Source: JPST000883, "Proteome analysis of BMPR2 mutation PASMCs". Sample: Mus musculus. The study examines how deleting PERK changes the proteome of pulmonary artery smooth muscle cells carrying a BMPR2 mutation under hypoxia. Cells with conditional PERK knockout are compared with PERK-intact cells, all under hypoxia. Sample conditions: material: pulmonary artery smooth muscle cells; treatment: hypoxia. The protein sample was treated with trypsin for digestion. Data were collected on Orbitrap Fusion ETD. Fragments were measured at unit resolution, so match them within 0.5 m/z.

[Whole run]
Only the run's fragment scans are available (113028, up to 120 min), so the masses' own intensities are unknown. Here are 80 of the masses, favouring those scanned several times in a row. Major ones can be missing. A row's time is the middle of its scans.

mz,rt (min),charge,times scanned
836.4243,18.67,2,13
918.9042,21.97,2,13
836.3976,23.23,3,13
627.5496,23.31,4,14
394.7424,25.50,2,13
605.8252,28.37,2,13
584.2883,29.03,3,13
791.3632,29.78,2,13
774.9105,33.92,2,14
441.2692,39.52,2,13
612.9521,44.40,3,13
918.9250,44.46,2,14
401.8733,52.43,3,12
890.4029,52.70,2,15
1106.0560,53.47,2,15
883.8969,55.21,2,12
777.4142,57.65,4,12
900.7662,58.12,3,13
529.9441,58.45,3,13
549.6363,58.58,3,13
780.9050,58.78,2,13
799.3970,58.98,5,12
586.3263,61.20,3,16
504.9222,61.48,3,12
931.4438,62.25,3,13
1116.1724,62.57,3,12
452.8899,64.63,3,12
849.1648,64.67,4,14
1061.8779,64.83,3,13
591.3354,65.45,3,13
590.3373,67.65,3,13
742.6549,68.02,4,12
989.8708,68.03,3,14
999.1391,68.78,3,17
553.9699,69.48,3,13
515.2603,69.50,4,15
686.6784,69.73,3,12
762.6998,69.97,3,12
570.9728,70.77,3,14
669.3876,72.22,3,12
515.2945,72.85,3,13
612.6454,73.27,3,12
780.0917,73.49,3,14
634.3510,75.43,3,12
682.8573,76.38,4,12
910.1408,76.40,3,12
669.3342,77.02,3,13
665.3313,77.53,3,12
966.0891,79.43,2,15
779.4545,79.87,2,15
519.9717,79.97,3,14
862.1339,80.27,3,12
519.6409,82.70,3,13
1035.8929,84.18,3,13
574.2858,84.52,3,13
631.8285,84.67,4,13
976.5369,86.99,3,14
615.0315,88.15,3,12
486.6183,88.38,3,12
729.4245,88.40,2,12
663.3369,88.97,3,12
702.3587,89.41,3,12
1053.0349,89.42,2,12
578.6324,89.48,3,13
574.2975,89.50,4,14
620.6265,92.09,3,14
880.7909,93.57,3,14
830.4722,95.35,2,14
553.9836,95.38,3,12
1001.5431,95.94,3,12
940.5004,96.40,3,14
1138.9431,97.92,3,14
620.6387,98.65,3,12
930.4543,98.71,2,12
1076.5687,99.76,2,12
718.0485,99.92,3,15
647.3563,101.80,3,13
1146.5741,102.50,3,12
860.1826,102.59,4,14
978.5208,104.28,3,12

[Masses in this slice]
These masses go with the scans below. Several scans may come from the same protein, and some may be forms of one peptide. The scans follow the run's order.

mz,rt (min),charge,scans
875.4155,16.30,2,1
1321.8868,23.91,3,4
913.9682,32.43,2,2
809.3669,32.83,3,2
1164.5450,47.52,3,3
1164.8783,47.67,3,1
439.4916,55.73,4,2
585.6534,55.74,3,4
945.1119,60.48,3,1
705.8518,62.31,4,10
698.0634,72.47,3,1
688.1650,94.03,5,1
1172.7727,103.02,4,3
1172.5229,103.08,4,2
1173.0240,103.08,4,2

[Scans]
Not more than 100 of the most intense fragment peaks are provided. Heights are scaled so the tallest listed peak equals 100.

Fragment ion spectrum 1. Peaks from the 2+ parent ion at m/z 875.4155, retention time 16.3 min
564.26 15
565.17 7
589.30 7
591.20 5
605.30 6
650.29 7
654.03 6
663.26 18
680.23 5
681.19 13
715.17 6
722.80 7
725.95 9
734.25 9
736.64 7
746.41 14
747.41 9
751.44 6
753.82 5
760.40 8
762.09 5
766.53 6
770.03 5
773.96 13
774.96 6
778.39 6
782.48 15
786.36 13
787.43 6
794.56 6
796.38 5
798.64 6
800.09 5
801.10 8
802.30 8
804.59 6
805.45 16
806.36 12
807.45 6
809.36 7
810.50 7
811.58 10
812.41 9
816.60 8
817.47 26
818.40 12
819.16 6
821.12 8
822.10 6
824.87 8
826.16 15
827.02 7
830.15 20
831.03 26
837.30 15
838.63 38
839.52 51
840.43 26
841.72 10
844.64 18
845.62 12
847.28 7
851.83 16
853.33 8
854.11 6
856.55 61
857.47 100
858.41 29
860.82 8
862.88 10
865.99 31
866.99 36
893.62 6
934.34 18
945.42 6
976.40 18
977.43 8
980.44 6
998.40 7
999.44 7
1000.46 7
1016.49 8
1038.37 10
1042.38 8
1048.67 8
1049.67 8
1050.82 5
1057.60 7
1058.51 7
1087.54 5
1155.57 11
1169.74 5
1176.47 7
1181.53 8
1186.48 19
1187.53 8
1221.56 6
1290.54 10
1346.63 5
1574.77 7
Hits:
1. VSLC[Carbamidomethyl]NNKEAAVC[Carbamidomethyl]QEK - 99%
Peak assignments: 564.26 is y4, 663.26 is y5, 734.25 is y6, 805.45 is y7, 934.34 is y8, 1176.47 is y10, 1290.54 is y11, 725.95 is y12^2+, 782.48 is y13^2+, 826.16 is y14^2+, 945.42 is b8, 1016.49 is b9, 1087.54 is b10, 1186.48 is b11, 1346.63 is b12, 998.40 is b9-H2O, 999.44 is b9-NH3, 865.99 is parent-H2O^2+, 565.17 is y4 isotope, 1187.53 is b11 isotope

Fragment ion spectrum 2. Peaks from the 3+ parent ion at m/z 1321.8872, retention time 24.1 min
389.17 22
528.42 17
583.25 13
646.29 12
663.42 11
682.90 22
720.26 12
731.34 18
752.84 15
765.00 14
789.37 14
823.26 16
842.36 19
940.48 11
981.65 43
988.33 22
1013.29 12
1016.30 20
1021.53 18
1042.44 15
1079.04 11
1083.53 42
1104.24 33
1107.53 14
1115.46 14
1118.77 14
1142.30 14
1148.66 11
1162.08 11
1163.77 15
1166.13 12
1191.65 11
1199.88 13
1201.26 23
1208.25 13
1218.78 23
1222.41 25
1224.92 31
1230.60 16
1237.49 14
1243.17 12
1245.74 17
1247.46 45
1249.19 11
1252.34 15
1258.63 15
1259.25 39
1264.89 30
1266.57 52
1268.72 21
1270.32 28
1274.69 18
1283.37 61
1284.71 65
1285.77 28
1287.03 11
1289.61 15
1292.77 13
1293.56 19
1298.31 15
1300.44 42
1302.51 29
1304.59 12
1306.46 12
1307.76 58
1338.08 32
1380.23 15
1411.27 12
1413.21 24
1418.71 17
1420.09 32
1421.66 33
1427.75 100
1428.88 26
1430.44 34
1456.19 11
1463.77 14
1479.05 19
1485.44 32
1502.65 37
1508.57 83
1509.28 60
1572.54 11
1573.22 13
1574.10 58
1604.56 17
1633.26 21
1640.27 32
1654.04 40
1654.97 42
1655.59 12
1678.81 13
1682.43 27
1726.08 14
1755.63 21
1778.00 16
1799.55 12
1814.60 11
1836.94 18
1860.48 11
Hits:
1. KQSGDDSFDEGSVSESESESEGGQAEEEKEEAEEALK at M+1 - 30%
2. KQSGDDSFDEGSVSESESESEGGQ[Deamidated]AEEEKEEAEEALK - 20%
3. KQ[Deamidated]SGDDSFDEGSVSESESESEGGQAEEEKEEAEEALK - 15%
Peak assignments, assuming the first: 789.37 is y7, 1304.59 is y11, 752.84 is y13^2+, 981.65 is y18^2+, 842.36 is y23^3+, 1306.46 is y24^2+, 1427.75 is y27^2+, 720.26 is b14^2+, 1655.59 is b16, 1166.13 is b23^2+, 1421.66 is b14-H2O, 1678.81 is b32-H2O^2+

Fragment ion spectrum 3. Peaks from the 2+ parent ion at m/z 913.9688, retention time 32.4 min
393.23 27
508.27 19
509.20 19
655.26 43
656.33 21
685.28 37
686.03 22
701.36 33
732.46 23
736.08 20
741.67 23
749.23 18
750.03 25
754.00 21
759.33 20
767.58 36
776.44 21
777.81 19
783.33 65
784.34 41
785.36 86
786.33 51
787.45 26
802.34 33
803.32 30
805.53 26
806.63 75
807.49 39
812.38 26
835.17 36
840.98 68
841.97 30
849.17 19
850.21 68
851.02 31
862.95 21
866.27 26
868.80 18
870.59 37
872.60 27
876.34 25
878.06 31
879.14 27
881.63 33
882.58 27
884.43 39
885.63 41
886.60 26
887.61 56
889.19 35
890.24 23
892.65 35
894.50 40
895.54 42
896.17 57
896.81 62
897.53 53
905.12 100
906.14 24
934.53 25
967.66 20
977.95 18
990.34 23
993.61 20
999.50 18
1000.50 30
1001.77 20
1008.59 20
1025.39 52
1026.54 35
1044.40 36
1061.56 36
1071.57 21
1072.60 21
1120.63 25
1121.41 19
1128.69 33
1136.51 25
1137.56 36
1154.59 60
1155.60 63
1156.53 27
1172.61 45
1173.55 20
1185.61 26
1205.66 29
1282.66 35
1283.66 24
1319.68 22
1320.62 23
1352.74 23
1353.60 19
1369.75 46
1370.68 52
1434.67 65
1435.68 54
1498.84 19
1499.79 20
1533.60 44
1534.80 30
Hits:
1. SQLESKENQKFDVFK - 99%
Peak assignments: 393.23 is y3, 508.27 is y4, 655.26 is y5, 783.33 is y6, 1025.39 is y8, 1154.59 is y9, 1282.66 is y10, 1369.75 is y11, 685.28 is y11^2+, 1498.84 is y12, 750.03 is y12^2+, 806.63 is y13^2+, 870.59 is y14^2+, 802.34 is b7, 1044.40 is b9, 1172.61 is b10, 1319.68 is b11, 1434.67 is b12, 1533.60 is b13, 1136.51 is y9-H2O, 905.12 is parent-H2O^2+, 784.34 is y6 isotope, 1026.54 is y8 isotope, 1173.55 is b10 isotope, 1283.66 is y10 isotope, 1435.68 is b12 isotope, 1499.79 is y12 isotope

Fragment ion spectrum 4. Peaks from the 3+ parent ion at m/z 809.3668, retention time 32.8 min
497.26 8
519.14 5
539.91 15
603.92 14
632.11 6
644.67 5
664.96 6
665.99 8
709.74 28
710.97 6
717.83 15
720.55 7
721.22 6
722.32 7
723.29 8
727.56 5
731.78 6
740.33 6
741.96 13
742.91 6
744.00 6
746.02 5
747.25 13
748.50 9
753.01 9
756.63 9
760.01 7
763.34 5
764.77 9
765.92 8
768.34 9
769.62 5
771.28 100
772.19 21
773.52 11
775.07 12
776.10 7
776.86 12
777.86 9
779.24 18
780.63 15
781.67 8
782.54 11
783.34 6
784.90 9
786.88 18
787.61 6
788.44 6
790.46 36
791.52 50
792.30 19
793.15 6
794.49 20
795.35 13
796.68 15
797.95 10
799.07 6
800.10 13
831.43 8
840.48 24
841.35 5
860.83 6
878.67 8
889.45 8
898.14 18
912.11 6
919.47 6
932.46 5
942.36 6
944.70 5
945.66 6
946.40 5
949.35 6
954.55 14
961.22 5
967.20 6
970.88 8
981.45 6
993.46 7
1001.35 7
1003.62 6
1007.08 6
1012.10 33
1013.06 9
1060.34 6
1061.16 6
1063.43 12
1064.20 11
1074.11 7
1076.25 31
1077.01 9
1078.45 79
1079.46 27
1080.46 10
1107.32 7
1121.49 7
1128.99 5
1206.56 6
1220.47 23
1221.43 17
Hits:
1. DC[Carbamidomethyl]KDLDEC[Carbamidomethyl]ALKPSVC[Carbamidomethyl]GTAVC[Carbamidomethyl]K - 99%
Peak assignments: 981.45 is y9, 1078.45 is y10, 539.91 is y10^2+, 1206.56 is y11, 603.92 is y11^2+, 840.48 is y15^2+, 898.14 is y16^2+, 954.55 is y17^2+, 1012.10 is y18^2+, 1076.25 is y19^2+, 717.83 is y19^3+, 771.28 is y20^3+, 519.14 is b4, 632.11 is b5, 747.25 is b6, 1107.32 is b9, 1220.47 is b10, 723.29 is b12^2+, 1079.46 is y10 isotope, 1221.43 is b10 isotope

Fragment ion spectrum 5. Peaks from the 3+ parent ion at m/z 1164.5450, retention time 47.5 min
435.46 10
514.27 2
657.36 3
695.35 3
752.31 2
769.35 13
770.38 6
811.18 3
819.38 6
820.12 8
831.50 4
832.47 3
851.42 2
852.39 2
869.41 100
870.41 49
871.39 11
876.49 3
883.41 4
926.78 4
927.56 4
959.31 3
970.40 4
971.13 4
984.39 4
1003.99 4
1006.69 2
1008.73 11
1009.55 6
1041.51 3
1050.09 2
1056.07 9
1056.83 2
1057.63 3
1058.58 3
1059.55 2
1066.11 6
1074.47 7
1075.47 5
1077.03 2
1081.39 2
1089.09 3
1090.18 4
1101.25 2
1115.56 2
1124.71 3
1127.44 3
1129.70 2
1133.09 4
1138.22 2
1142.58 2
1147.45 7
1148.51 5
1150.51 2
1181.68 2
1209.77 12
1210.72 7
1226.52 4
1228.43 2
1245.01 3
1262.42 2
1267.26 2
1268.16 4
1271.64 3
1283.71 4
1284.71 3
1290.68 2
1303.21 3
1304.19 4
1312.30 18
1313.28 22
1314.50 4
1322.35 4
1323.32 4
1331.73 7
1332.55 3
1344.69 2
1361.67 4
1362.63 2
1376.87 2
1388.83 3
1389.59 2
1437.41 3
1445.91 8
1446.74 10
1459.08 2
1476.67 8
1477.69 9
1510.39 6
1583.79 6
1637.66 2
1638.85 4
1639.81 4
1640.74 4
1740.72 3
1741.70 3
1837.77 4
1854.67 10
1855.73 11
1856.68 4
Hits:
1. LNVFKNDQDTWDYTNPNLSGQGDPGSNPNKR - 99%
Peak assignments: 514.27 is y4, 869.41 is y8, 435.46 is y8^2+, 984.39 is y9, 1041.51 is y10, 1226.52 is y12, 1637.66 is y16, 819.38 is y16^2+, 876.49 is y17^2+, 1008.73 is y19^2+, 1066.11 is y20^2+, 1209.77 is y22^2+, 1445.91 is y26^2+, 1056.07 is y28^3+, 831.50 is b7, 1074.47 is b9, 1361.67 is b11, 1476.67 is b12, 1740.72 is b14, 1854.67 is b15, 1312.30 is b23^2+, 851.42 is y8-H2O, 1837.77 is b15-NH3, 870.41 is y8 isotope, 1075.47 is b9 isotope, 1362.63 is b11 isotope, 1477.69 is b12 isotope, 1741.70 is b14 isotope, 1855.73 is b15 isotope

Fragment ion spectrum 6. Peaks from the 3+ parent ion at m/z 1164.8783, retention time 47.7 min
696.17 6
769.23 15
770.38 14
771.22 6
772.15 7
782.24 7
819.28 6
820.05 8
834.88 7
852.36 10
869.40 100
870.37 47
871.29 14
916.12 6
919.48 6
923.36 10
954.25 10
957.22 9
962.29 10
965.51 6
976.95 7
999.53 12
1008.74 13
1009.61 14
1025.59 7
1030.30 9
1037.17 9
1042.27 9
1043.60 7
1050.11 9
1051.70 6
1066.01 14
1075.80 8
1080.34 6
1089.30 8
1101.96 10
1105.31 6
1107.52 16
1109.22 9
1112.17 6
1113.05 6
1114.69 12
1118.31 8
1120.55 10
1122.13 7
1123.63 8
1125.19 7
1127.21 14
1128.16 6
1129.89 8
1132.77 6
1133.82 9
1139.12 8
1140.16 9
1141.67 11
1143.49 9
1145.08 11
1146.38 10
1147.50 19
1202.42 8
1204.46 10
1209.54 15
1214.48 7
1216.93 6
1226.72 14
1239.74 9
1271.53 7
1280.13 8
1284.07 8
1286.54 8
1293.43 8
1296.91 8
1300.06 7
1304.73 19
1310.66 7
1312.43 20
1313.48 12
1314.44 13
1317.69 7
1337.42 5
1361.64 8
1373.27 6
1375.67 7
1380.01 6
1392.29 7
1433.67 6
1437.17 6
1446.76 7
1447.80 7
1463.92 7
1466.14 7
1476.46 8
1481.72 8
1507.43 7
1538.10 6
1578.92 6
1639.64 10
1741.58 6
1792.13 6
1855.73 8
Hits:
1. LNVFKNDQDTWDYTNPNLSGQGDPGSNPNKR at M+1 - 45%
2. LN[Deamidated]VFKNDQDTWDYTNPNLSGQGDPGSNPNKR - 10%
3. LNVFKN[Deamidated]DQDTWDYTNPNLSGQGDPGSNPNKR - 10%
4. LNVFKNDQ[Deamidated]DTWDYTNPNLSGQGDPGSNPNKR - 5%
Peak assignments, assuming the first: 869.40 is y8, 819.28 is y16^2+, 1008.74 is y19^2+, 1066.01 is y20^2+, 1361.64 is b11, 1476.46 is b12, 1639.64 is b13, 1133.82 is b19^2+, 1312.43 is b23^2+, 1538.10 is b28^2+, 852.36 is y8-NH3, 999.53 is y19-H2O^2+, 1147.50 is a10, 1209.54 is y22^2+ or y12-NH3, 870.37 is y8 isotope

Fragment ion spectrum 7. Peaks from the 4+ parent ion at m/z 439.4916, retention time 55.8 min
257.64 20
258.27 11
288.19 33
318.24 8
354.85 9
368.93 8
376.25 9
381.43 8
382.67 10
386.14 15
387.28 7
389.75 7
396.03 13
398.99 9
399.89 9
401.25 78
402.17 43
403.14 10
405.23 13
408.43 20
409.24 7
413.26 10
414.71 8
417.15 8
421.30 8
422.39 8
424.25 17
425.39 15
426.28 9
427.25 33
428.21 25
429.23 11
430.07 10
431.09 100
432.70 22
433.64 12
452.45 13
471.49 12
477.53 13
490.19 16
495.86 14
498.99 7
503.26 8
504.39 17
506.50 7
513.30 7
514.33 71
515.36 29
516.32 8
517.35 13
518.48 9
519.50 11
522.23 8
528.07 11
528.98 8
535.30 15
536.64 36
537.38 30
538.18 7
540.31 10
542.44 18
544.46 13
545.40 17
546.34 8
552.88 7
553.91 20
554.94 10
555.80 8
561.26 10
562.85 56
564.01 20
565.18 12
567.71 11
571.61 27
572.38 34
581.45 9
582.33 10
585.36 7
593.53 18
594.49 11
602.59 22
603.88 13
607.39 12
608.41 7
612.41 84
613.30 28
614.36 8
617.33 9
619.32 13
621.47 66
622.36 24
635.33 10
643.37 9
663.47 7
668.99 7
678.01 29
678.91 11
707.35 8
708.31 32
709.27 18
Hits:
1. LSFQHDPETSVLILR - 99%
Peak assignments: 288.19 is y2, 401.25 is y3, 514.33 is y4, 427.25 is y11^3+, 413.26 is b7^2+, 621.47 is b11^2+, 678.01 is b12^2+, 612.41 is b11-H2O^2+, 562.85 is b10-H2O^2+ or y10-H2O^2+, 515.36 is y4 isotope

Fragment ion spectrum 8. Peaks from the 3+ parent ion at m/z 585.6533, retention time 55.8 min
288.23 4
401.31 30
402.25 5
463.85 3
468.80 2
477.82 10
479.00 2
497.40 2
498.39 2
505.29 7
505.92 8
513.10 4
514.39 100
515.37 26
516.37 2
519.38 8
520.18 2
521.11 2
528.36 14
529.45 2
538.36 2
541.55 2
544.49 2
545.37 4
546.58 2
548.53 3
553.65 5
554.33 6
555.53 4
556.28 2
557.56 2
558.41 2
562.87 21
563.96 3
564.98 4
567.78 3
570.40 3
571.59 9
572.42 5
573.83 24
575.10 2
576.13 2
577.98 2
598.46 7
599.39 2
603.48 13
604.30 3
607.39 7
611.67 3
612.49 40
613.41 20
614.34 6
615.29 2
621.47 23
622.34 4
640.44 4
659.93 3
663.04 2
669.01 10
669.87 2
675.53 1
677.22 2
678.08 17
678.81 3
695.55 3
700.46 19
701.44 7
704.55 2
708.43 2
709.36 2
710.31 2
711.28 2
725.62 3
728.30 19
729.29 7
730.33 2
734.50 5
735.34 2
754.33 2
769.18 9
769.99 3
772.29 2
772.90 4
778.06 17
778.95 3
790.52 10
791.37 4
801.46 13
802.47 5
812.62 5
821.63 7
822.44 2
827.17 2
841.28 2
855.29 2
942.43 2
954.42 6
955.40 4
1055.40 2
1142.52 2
Same neutral mass as scan 7, in a different charge state and at about the same time. The peaks in common include scan 7's b11^2+, b12^2+, y2, y3 and y4.
Hits:
1. LSFQHDPETSVLILR - 99%
Peak assignments: 288.23 is y2, 401.31 is y3, 514.39 is y4, 700.46 is y6, 801.46 is y7, 640.44 is y11^2+, 704.55 is y12^2+, 778.06 is y13^2+, 728.30 is b6, 954.42 is b8, 477.82 is b8^2+, 1055.40 is b9, 528.36 is b9^2+, 1142.52 is b10, 621.47 is b11^2+, 678.08 is b12^2+, 734.50 is b13^2+, 612.49 is b11-H2O^2+, 669.01 is b12-H2O^2+, 519.38 is b9-H2O^2+ or y13^3+, 562.87 is b10-H2O^2+ or y10-H2O^2+, 571.59 is b10^2+ or y10^2+, 402.25 is y3 isotope, 515.37 is y4 isotope, 701.44 is y6 isotope, 729.29 is b6 isotope, 802.47 is y7 isotope, 955.40 is b8 isotope

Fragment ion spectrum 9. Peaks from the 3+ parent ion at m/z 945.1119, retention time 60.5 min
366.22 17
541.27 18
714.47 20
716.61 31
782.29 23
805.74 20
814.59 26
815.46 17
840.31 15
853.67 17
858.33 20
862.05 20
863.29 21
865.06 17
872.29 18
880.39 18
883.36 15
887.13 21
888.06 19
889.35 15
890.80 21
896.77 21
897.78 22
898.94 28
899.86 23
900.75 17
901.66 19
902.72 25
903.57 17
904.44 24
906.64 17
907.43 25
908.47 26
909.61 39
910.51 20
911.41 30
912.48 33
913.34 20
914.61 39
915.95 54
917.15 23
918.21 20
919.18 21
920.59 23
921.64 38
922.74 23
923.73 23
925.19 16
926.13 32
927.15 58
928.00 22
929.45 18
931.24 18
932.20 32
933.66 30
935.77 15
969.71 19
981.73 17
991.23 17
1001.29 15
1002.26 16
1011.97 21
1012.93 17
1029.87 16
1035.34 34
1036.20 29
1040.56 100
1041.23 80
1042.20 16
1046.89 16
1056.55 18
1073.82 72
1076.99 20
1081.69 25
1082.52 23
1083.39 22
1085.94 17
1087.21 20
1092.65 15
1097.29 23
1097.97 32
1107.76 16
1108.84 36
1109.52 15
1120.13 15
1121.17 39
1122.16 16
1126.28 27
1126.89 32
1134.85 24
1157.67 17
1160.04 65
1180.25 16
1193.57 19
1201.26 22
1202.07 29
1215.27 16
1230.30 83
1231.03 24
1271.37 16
Hits:
1. AGFVGGQFWSAYMPC[Carbamidomethyl]DTQNKDAVKR - 90%
Peak assignments: 898.94 is y15^2+, 1035.34 is y17^2+, 1108.84 is y18^2+, 1230.30 is y21^2+, 921.64 is y24^3+, 716.61 is y12^2+ or y6

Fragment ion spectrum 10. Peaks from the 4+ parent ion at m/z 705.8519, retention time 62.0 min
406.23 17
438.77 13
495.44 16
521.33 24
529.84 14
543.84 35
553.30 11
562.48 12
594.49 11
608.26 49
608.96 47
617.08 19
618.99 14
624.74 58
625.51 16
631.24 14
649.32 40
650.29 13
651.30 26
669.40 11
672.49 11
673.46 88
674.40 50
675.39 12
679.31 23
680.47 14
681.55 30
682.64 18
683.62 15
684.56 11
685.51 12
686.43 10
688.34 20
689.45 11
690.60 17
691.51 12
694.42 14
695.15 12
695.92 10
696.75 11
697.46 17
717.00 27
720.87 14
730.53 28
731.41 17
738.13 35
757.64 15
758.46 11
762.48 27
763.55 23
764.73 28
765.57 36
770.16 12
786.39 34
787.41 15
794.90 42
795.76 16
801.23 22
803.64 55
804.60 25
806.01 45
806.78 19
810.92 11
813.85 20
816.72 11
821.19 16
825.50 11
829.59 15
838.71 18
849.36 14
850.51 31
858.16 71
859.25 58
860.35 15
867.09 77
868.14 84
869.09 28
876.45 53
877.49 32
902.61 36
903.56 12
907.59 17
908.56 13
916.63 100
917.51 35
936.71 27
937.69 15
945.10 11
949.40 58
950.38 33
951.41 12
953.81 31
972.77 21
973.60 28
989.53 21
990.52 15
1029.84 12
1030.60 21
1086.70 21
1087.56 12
Hits:
1. TREGNDLYHEMIESGVINLKDATSK - 99%
Peak assignments: 406.23 is y4, 521.33 is y5, 649.32 is y6, 762.48 is y7, 876.45 is y8, 989.53 is y9, 617.08 is y12^2+, 681.55 is y13^2+, 738.13 is y14^2+, 803.64 is y15^2+, 868.14 is y16^2+, 936.71 is y17^2+, 624.74 is y17^3+, 786.39 is b7, 949.40 is b8, 543.84 is b9^2+, 608.26 is b10^2+, 730.53 is b12^2+, 794.90 is b13^2+, 867.09 is b15^2+, 916.63 is b16^2+, 1086.70 is b19^2+, 650.29 is y6 isotope, 787.41 is b7 isotope, 877.49 is y8 isotope, 950.38 is b8 isotope, 990.52 is y9 isotope

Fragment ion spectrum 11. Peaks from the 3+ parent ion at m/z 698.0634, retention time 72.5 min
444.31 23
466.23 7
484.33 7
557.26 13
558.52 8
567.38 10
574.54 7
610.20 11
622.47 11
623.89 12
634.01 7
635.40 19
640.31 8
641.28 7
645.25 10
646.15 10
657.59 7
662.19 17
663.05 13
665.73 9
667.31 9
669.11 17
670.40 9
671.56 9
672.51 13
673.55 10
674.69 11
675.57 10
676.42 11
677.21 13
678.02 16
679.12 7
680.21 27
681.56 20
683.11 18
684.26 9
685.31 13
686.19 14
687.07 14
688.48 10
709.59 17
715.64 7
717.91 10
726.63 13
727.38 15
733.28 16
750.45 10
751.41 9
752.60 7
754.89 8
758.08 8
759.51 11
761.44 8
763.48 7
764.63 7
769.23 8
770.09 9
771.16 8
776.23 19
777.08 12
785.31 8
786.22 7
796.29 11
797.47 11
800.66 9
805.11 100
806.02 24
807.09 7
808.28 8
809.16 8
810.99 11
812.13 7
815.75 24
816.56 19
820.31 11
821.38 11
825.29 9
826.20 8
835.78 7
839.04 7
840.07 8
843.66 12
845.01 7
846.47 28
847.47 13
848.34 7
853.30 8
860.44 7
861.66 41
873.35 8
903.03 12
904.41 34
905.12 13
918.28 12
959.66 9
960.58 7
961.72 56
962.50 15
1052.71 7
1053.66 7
Hits:
1. VASLIGVEGGHLIDSSLGVLR - 99%
Peak assignments: 444.31 is y4, 557.26 is y5, 846.47 is y8, 634.01 is y12^2+, 805.11 is y16^2+, 861.66 is y17^2+, 918.28 is y18^2+, 961.72 is y19^2+, 484.33 is b5, 640.31 is b7, 567.38 is b12^2+, 623.89 is b13^2+, 681.56 is b14^2+, 903.03 is b19^2+, 959.66 is y9 or b20^2+, 847.47 is y8 isotope

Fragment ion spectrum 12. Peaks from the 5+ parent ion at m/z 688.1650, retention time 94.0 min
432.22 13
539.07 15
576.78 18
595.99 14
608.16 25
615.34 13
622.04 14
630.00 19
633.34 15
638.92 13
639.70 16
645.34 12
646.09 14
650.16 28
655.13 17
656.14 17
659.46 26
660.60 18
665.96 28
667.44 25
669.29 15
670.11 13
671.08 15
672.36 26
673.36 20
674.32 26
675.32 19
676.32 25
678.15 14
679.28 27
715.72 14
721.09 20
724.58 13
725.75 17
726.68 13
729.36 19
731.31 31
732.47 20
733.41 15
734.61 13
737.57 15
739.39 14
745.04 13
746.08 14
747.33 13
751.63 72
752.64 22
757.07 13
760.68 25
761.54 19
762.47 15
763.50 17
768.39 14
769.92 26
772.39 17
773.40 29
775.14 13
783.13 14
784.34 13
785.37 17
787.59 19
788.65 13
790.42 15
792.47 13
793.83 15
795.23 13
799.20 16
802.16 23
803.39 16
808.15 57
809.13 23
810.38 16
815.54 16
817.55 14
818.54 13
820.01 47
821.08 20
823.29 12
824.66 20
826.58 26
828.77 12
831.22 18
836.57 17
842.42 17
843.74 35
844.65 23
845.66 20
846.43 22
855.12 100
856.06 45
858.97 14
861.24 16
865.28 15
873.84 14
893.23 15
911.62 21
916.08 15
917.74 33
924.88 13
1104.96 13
Hits:
1. ILQDYKSLQDIIAILGMDELSEEDKLTVSR at M+1 - 65%
Peak assignments: 855.12 is y15^2+, 911.62 is y16^2+, 633.34 is b5, 751.63 is b13^2+, 808.15 is b14^2+, 893.23 is b16^2+

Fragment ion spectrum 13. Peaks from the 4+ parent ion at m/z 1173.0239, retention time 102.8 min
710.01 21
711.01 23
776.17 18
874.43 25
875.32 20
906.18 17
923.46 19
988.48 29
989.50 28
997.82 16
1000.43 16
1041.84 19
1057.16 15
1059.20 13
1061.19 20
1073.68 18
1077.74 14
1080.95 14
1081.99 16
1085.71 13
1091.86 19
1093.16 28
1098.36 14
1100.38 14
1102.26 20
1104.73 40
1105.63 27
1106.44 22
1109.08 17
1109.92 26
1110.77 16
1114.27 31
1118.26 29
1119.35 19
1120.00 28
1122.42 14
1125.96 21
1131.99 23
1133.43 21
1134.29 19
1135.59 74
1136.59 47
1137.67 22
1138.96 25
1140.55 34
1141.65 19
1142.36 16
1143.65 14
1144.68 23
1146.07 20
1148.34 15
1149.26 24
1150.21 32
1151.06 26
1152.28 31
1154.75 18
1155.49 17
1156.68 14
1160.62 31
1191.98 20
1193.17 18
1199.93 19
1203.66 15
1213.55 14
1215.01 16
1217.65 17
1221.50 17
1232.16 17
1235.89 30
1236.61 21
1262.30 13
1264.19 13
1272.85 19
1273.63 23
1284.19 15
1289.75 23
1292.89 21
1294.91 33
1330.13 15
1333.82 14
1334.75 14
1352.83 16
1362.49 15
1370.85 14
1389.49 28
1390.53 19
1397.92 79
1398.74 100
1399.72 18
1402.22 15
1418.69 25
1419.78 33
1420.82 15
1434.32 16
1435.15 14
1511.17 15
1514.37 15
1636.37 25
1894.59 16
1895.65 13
Hits:
1. AWWSNMFSFDNYEGSAPNLYVWNDMNEPSVFNGPEVTMLK at M+2 - 40%
2. AWWSNMFSFDNYEGSAPNLYVWNDMNEPSVFN[Deamidated]GPEVTMLK at M+1 - 15%
3. AWWSNMFSFDN[Deamidated]YEGSAPNLYVWNDMNEPSVFNGPEVTMLK at M+1 - 15%
4. AWWSN[Deamidated]MFSFDNYEGSAPNLYVWNDMNEPSVFNGPEVTMLK at M+1 - 5%
Peak assignments, assuming the first: 874.43 is y8, 988.48 is y9, 1135.59 is y10, 1418.69 is y13, 710.01 is y13^2+, 1104.73 is y19^2+, 1235.89 is y21^2+, 1397.92 is y24^2+, 776.17 is b6, 923.46 is b7, 1333.82 is b22^2+, 1136.59 is y10 isotope

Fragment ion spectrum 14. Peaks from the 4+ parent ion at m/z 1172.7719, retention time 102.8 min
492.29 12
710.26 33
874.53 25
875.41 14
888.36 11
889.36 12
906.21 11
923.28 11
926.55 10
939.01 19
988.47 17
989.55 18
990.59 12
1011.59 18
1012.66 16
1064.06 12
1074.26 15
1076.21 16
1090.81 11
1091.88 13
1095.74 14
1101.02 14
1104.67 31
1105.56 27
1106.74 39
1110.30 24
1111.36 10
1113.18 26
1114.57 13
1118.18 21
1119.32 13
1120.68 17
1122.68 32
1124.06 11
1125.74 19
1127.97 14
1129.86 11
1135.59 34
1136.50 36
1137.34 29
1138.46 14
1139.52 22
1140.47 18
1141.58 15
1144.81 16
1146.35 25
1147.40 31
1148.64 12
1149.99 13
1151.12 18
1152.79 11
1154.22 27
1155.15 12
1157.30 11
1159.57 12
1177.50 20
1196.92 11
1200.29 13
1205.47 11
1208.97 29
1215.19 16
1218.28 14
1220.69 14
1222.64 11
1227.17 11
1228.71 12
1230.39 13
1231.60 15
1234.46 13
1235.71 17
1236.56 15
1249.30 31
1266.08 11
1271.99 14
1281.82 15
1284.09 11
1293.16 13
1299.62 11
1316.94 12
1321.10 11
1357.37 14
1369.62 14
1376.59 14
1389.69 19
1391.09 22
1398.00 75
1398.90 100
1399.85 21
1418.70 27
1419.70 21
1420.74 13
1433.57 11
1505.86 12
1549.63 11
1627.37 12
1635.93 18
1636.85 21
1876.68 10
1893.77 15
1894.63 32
Hits:
1. AWWSNMFSFDNYEGSAPN[Deamidated]LYVWNDMNEPSVFNGPEVTMLK - 35%
2. AWWSNMFSFDNYEGSAPNLYVWNDMNEPSVFN[Deamidated]GPEVTMLK - 30%
Peak assignments, assuming the first: 492.29 is y4, 874.53 is y8, 988.47 is y9, 1135.59 is y10, 1234.46 is y11, 1418.70 is y13, 710.26 is y13^2+, 1011.59 is y18^2+, 1104.67 is y19^2+, 1154.22 is y20^2+, 1235.71 is y21^2+, 1398.00 is y24^2+, 1505.86 is y27^2+, 923.28 is b7, 1157.30 is b9, 1549.63 is b12, 1893.77 is b16, 1391.09 is b23^2+, 1635.93 is b27^2+, 1139.52 is b9-H2O, 1369.62 is b11-NH3, 875.41 is y8 isotope, 1140.47 is b9-H2O isotope, 1419.70 is y13 isotope

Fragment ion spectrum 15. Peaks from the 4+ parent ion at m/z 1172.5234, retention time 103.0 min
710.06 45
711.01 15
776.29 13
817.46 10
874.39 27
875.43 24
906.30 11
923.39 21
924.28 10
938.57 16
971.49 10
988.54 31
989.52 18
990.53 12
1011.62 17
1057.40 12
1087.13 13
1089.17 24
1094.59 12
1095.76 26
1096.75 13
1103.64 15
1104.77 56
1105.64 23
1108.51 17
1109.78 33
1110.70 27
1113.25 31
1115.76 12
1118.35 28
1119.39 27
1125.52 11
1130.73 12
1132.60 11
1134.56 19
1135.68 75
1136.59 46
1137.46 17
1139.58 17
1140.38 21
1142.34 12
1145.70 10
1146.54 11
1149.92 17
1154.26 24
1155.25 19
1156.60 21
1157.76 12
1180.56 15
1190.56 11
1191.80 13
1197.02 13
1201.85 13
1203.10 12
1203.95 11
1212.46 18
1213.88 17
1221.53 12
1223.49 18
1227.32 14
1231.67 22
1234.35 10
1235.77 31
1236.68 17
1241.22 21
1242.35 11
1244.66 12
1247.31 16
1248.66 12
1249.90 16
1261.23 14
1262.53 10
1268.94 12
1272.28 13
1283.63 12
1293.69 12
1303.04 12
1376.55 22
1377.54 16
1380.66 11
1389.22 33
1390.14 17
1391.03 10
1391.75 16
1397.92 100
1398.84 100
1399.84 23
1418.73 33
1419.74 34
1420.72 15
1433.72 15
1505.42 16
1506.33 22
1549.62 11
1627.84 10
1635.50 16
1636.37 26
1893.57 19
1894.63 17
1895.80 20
Hits:
1. AWWSNMFSFDNYEGSAPNLYVWNDMNEPSVFNGPEVTMLK - 90%
Peak assignments: 817.46 is y7, 874.39 is y8, 988.54 is y9, 1135.68 is y10, 1418.73 is y13, 710.06 is y13^2+, 1104.77 is y19^2+, 1154.26 is y20^2+, 1235.77 is y21^2+, 1397.92 is y24^2+, 1505.42 is y27^2+, 776.29 is b6, 923.39 is b7, 1549.62 is b12, 1635.50 is b27^2+, 971.49 is y9-NH3, 924.28 is b7 isotope, 989.52 is y9 isotope, 1136.59 is y10 isotope, 1419.74 is y13 isotope

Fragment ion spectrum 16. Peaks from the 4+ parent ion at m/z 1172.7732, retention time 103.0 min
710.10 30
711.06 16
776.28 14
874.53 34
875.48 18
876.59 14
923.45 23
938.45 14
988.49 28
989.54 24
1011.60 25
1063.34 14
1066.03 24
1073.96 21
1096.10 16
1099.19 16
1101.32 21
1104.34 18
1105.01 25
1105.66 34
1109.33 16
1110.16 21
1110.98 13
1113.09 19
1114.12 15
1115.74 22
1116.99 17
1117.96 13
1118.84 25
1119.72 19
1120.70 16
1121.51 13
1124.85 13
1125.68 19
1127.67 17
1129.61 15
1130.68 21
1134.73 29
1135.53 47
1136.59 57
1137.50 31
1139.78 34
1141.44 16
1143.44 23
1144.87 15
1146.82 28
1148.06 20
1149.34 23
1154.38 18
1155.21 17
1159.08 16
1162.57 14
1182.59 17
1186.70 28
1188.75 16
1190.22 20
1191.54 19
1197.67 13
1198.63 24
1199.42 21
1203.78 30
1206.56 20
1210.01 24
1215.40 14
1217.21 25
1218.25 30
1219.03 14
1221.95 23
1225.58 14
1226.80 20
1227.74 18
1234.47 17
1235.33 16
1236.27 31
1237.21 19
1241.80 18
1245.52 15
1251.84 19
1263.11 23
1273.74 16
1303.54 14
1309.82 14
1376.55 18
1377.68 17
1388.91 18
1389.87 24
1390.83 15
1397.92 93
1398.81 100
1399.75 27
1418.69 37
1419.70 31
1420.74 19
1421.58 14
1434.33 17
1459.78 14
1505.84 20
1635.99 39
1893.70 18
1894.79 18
Hits:
1. AWWSNMFSFDNYEGSAPNLYVWNDMNEPSVFNGPEVTMLK at M+1 - 30%
2. AWWSNMFSFDN[Deamidated]YEGSAPNLYVWNDMNEPSVFNGPEVTMLK - 10%
3. AWWSNMFSFDNYEGSAPN[Deamidated]LYVWNDMNEPSVFNGPEVTMLK - 10%
4. AWWSNMFSFDNYEGSAPNLYVWN[Deamidated]DMNEPSVFNGPEVTMLK - 10%
Peak assignments, assuming the first: 874.53 is y8, 988.49 is y9, 1135.53 is y10, 1234.47 is y11, 1418.69 is y13, 1011.60 is y18^2+, 1397.92 is y24^2+, 776.28 is b6, 923.45 is b7, 1893.70 is b16, 875.48 is y8 isotope, 1235.33 is y11 isotope, 1419.70 is y13 isotope, 1894.79 is b16 isotope

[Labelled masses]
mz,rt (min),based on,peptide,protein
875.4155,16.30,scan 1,VSLC[Carbamidomethyl]NNKEAAVC[Carbamidomethyl]QEK,Igf2r
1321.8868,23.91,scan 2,KQSGDDSFDEGSVSESESESEGGQAEEEKEEAEEALK at M+1 (only a guess),"Srrt, if the peptide is right"
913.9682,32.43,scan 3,SQLESKENQKFDVFK,Cstb
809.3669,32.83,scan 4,DC[Carbamidomethyl]KDLDEC[Carbamidomethyl]ALKPSVC[Carbamidomethyl]GTAVC[Carbamidomethyl]K,Pros1
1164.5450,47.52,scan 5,LNVFKNDQDTWDYTNPNLSGQGDPGSNPNKR,Hnrnpl
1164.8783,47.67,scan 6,LNVFKNDQDTWDYTNPNLSGQGDPGSNPNKR at M+1 (only a guess),"Hnrnpl, if the peptide is right"
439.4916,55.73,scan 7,LSFQHDPETSVLILR,Ganab
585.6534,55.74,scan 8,LSFQHDPETSVLILR,Ganab
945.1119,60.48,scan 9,AGFVGGQFWSAYMPC[Carbamidomethyl]DTQNKDAVKR,Dpep1
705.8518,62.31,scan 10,TREGNDLYHEMIESGVINLKDATSK,Atp5f1b
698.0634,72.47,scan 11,VASLIGVEGGHLIDSSLGVLR,Dpep1
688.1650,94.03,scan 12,ILQDYKSLQDIIAILGMDELSEEDKLTVSR at M+1 (uncertain),"Atp5f1b, if the peptide is right"
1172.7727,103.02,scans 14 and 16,AWWSNMFSFDNYEGSAPN[Deamidated]LYVWNDMNEPSVFNGPEVTMLK (only a guess),"Ganab, if the peptide is right"
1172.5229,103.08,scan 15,AWWSNMFSFDNYEGSAPNLYVWNDMNEPSVFNGPEVTMLK,Ganab
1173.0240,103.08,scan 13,AWWSNMFSFDNYEGSAPNLYVWNDMNEPSVFNGPEVTMLK at M+2 (only a guess),"Ganab, if the peptide is right"

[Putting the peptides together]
- Scans 7, 8 and 15: 2 peptides of Neutral alpha-glucosidase AB (Ganab, Q8BHN3). These scans cover residues 519-558 and 915-929 of its 944 residues. Scans 13, 14 and 16 may belong here too.
- Scans 9 and 11: 2 peptides of Dipeptidase 1 (Dpep1, P31428). These scans cover residues 73-97 and 134-154 of its 410 residues.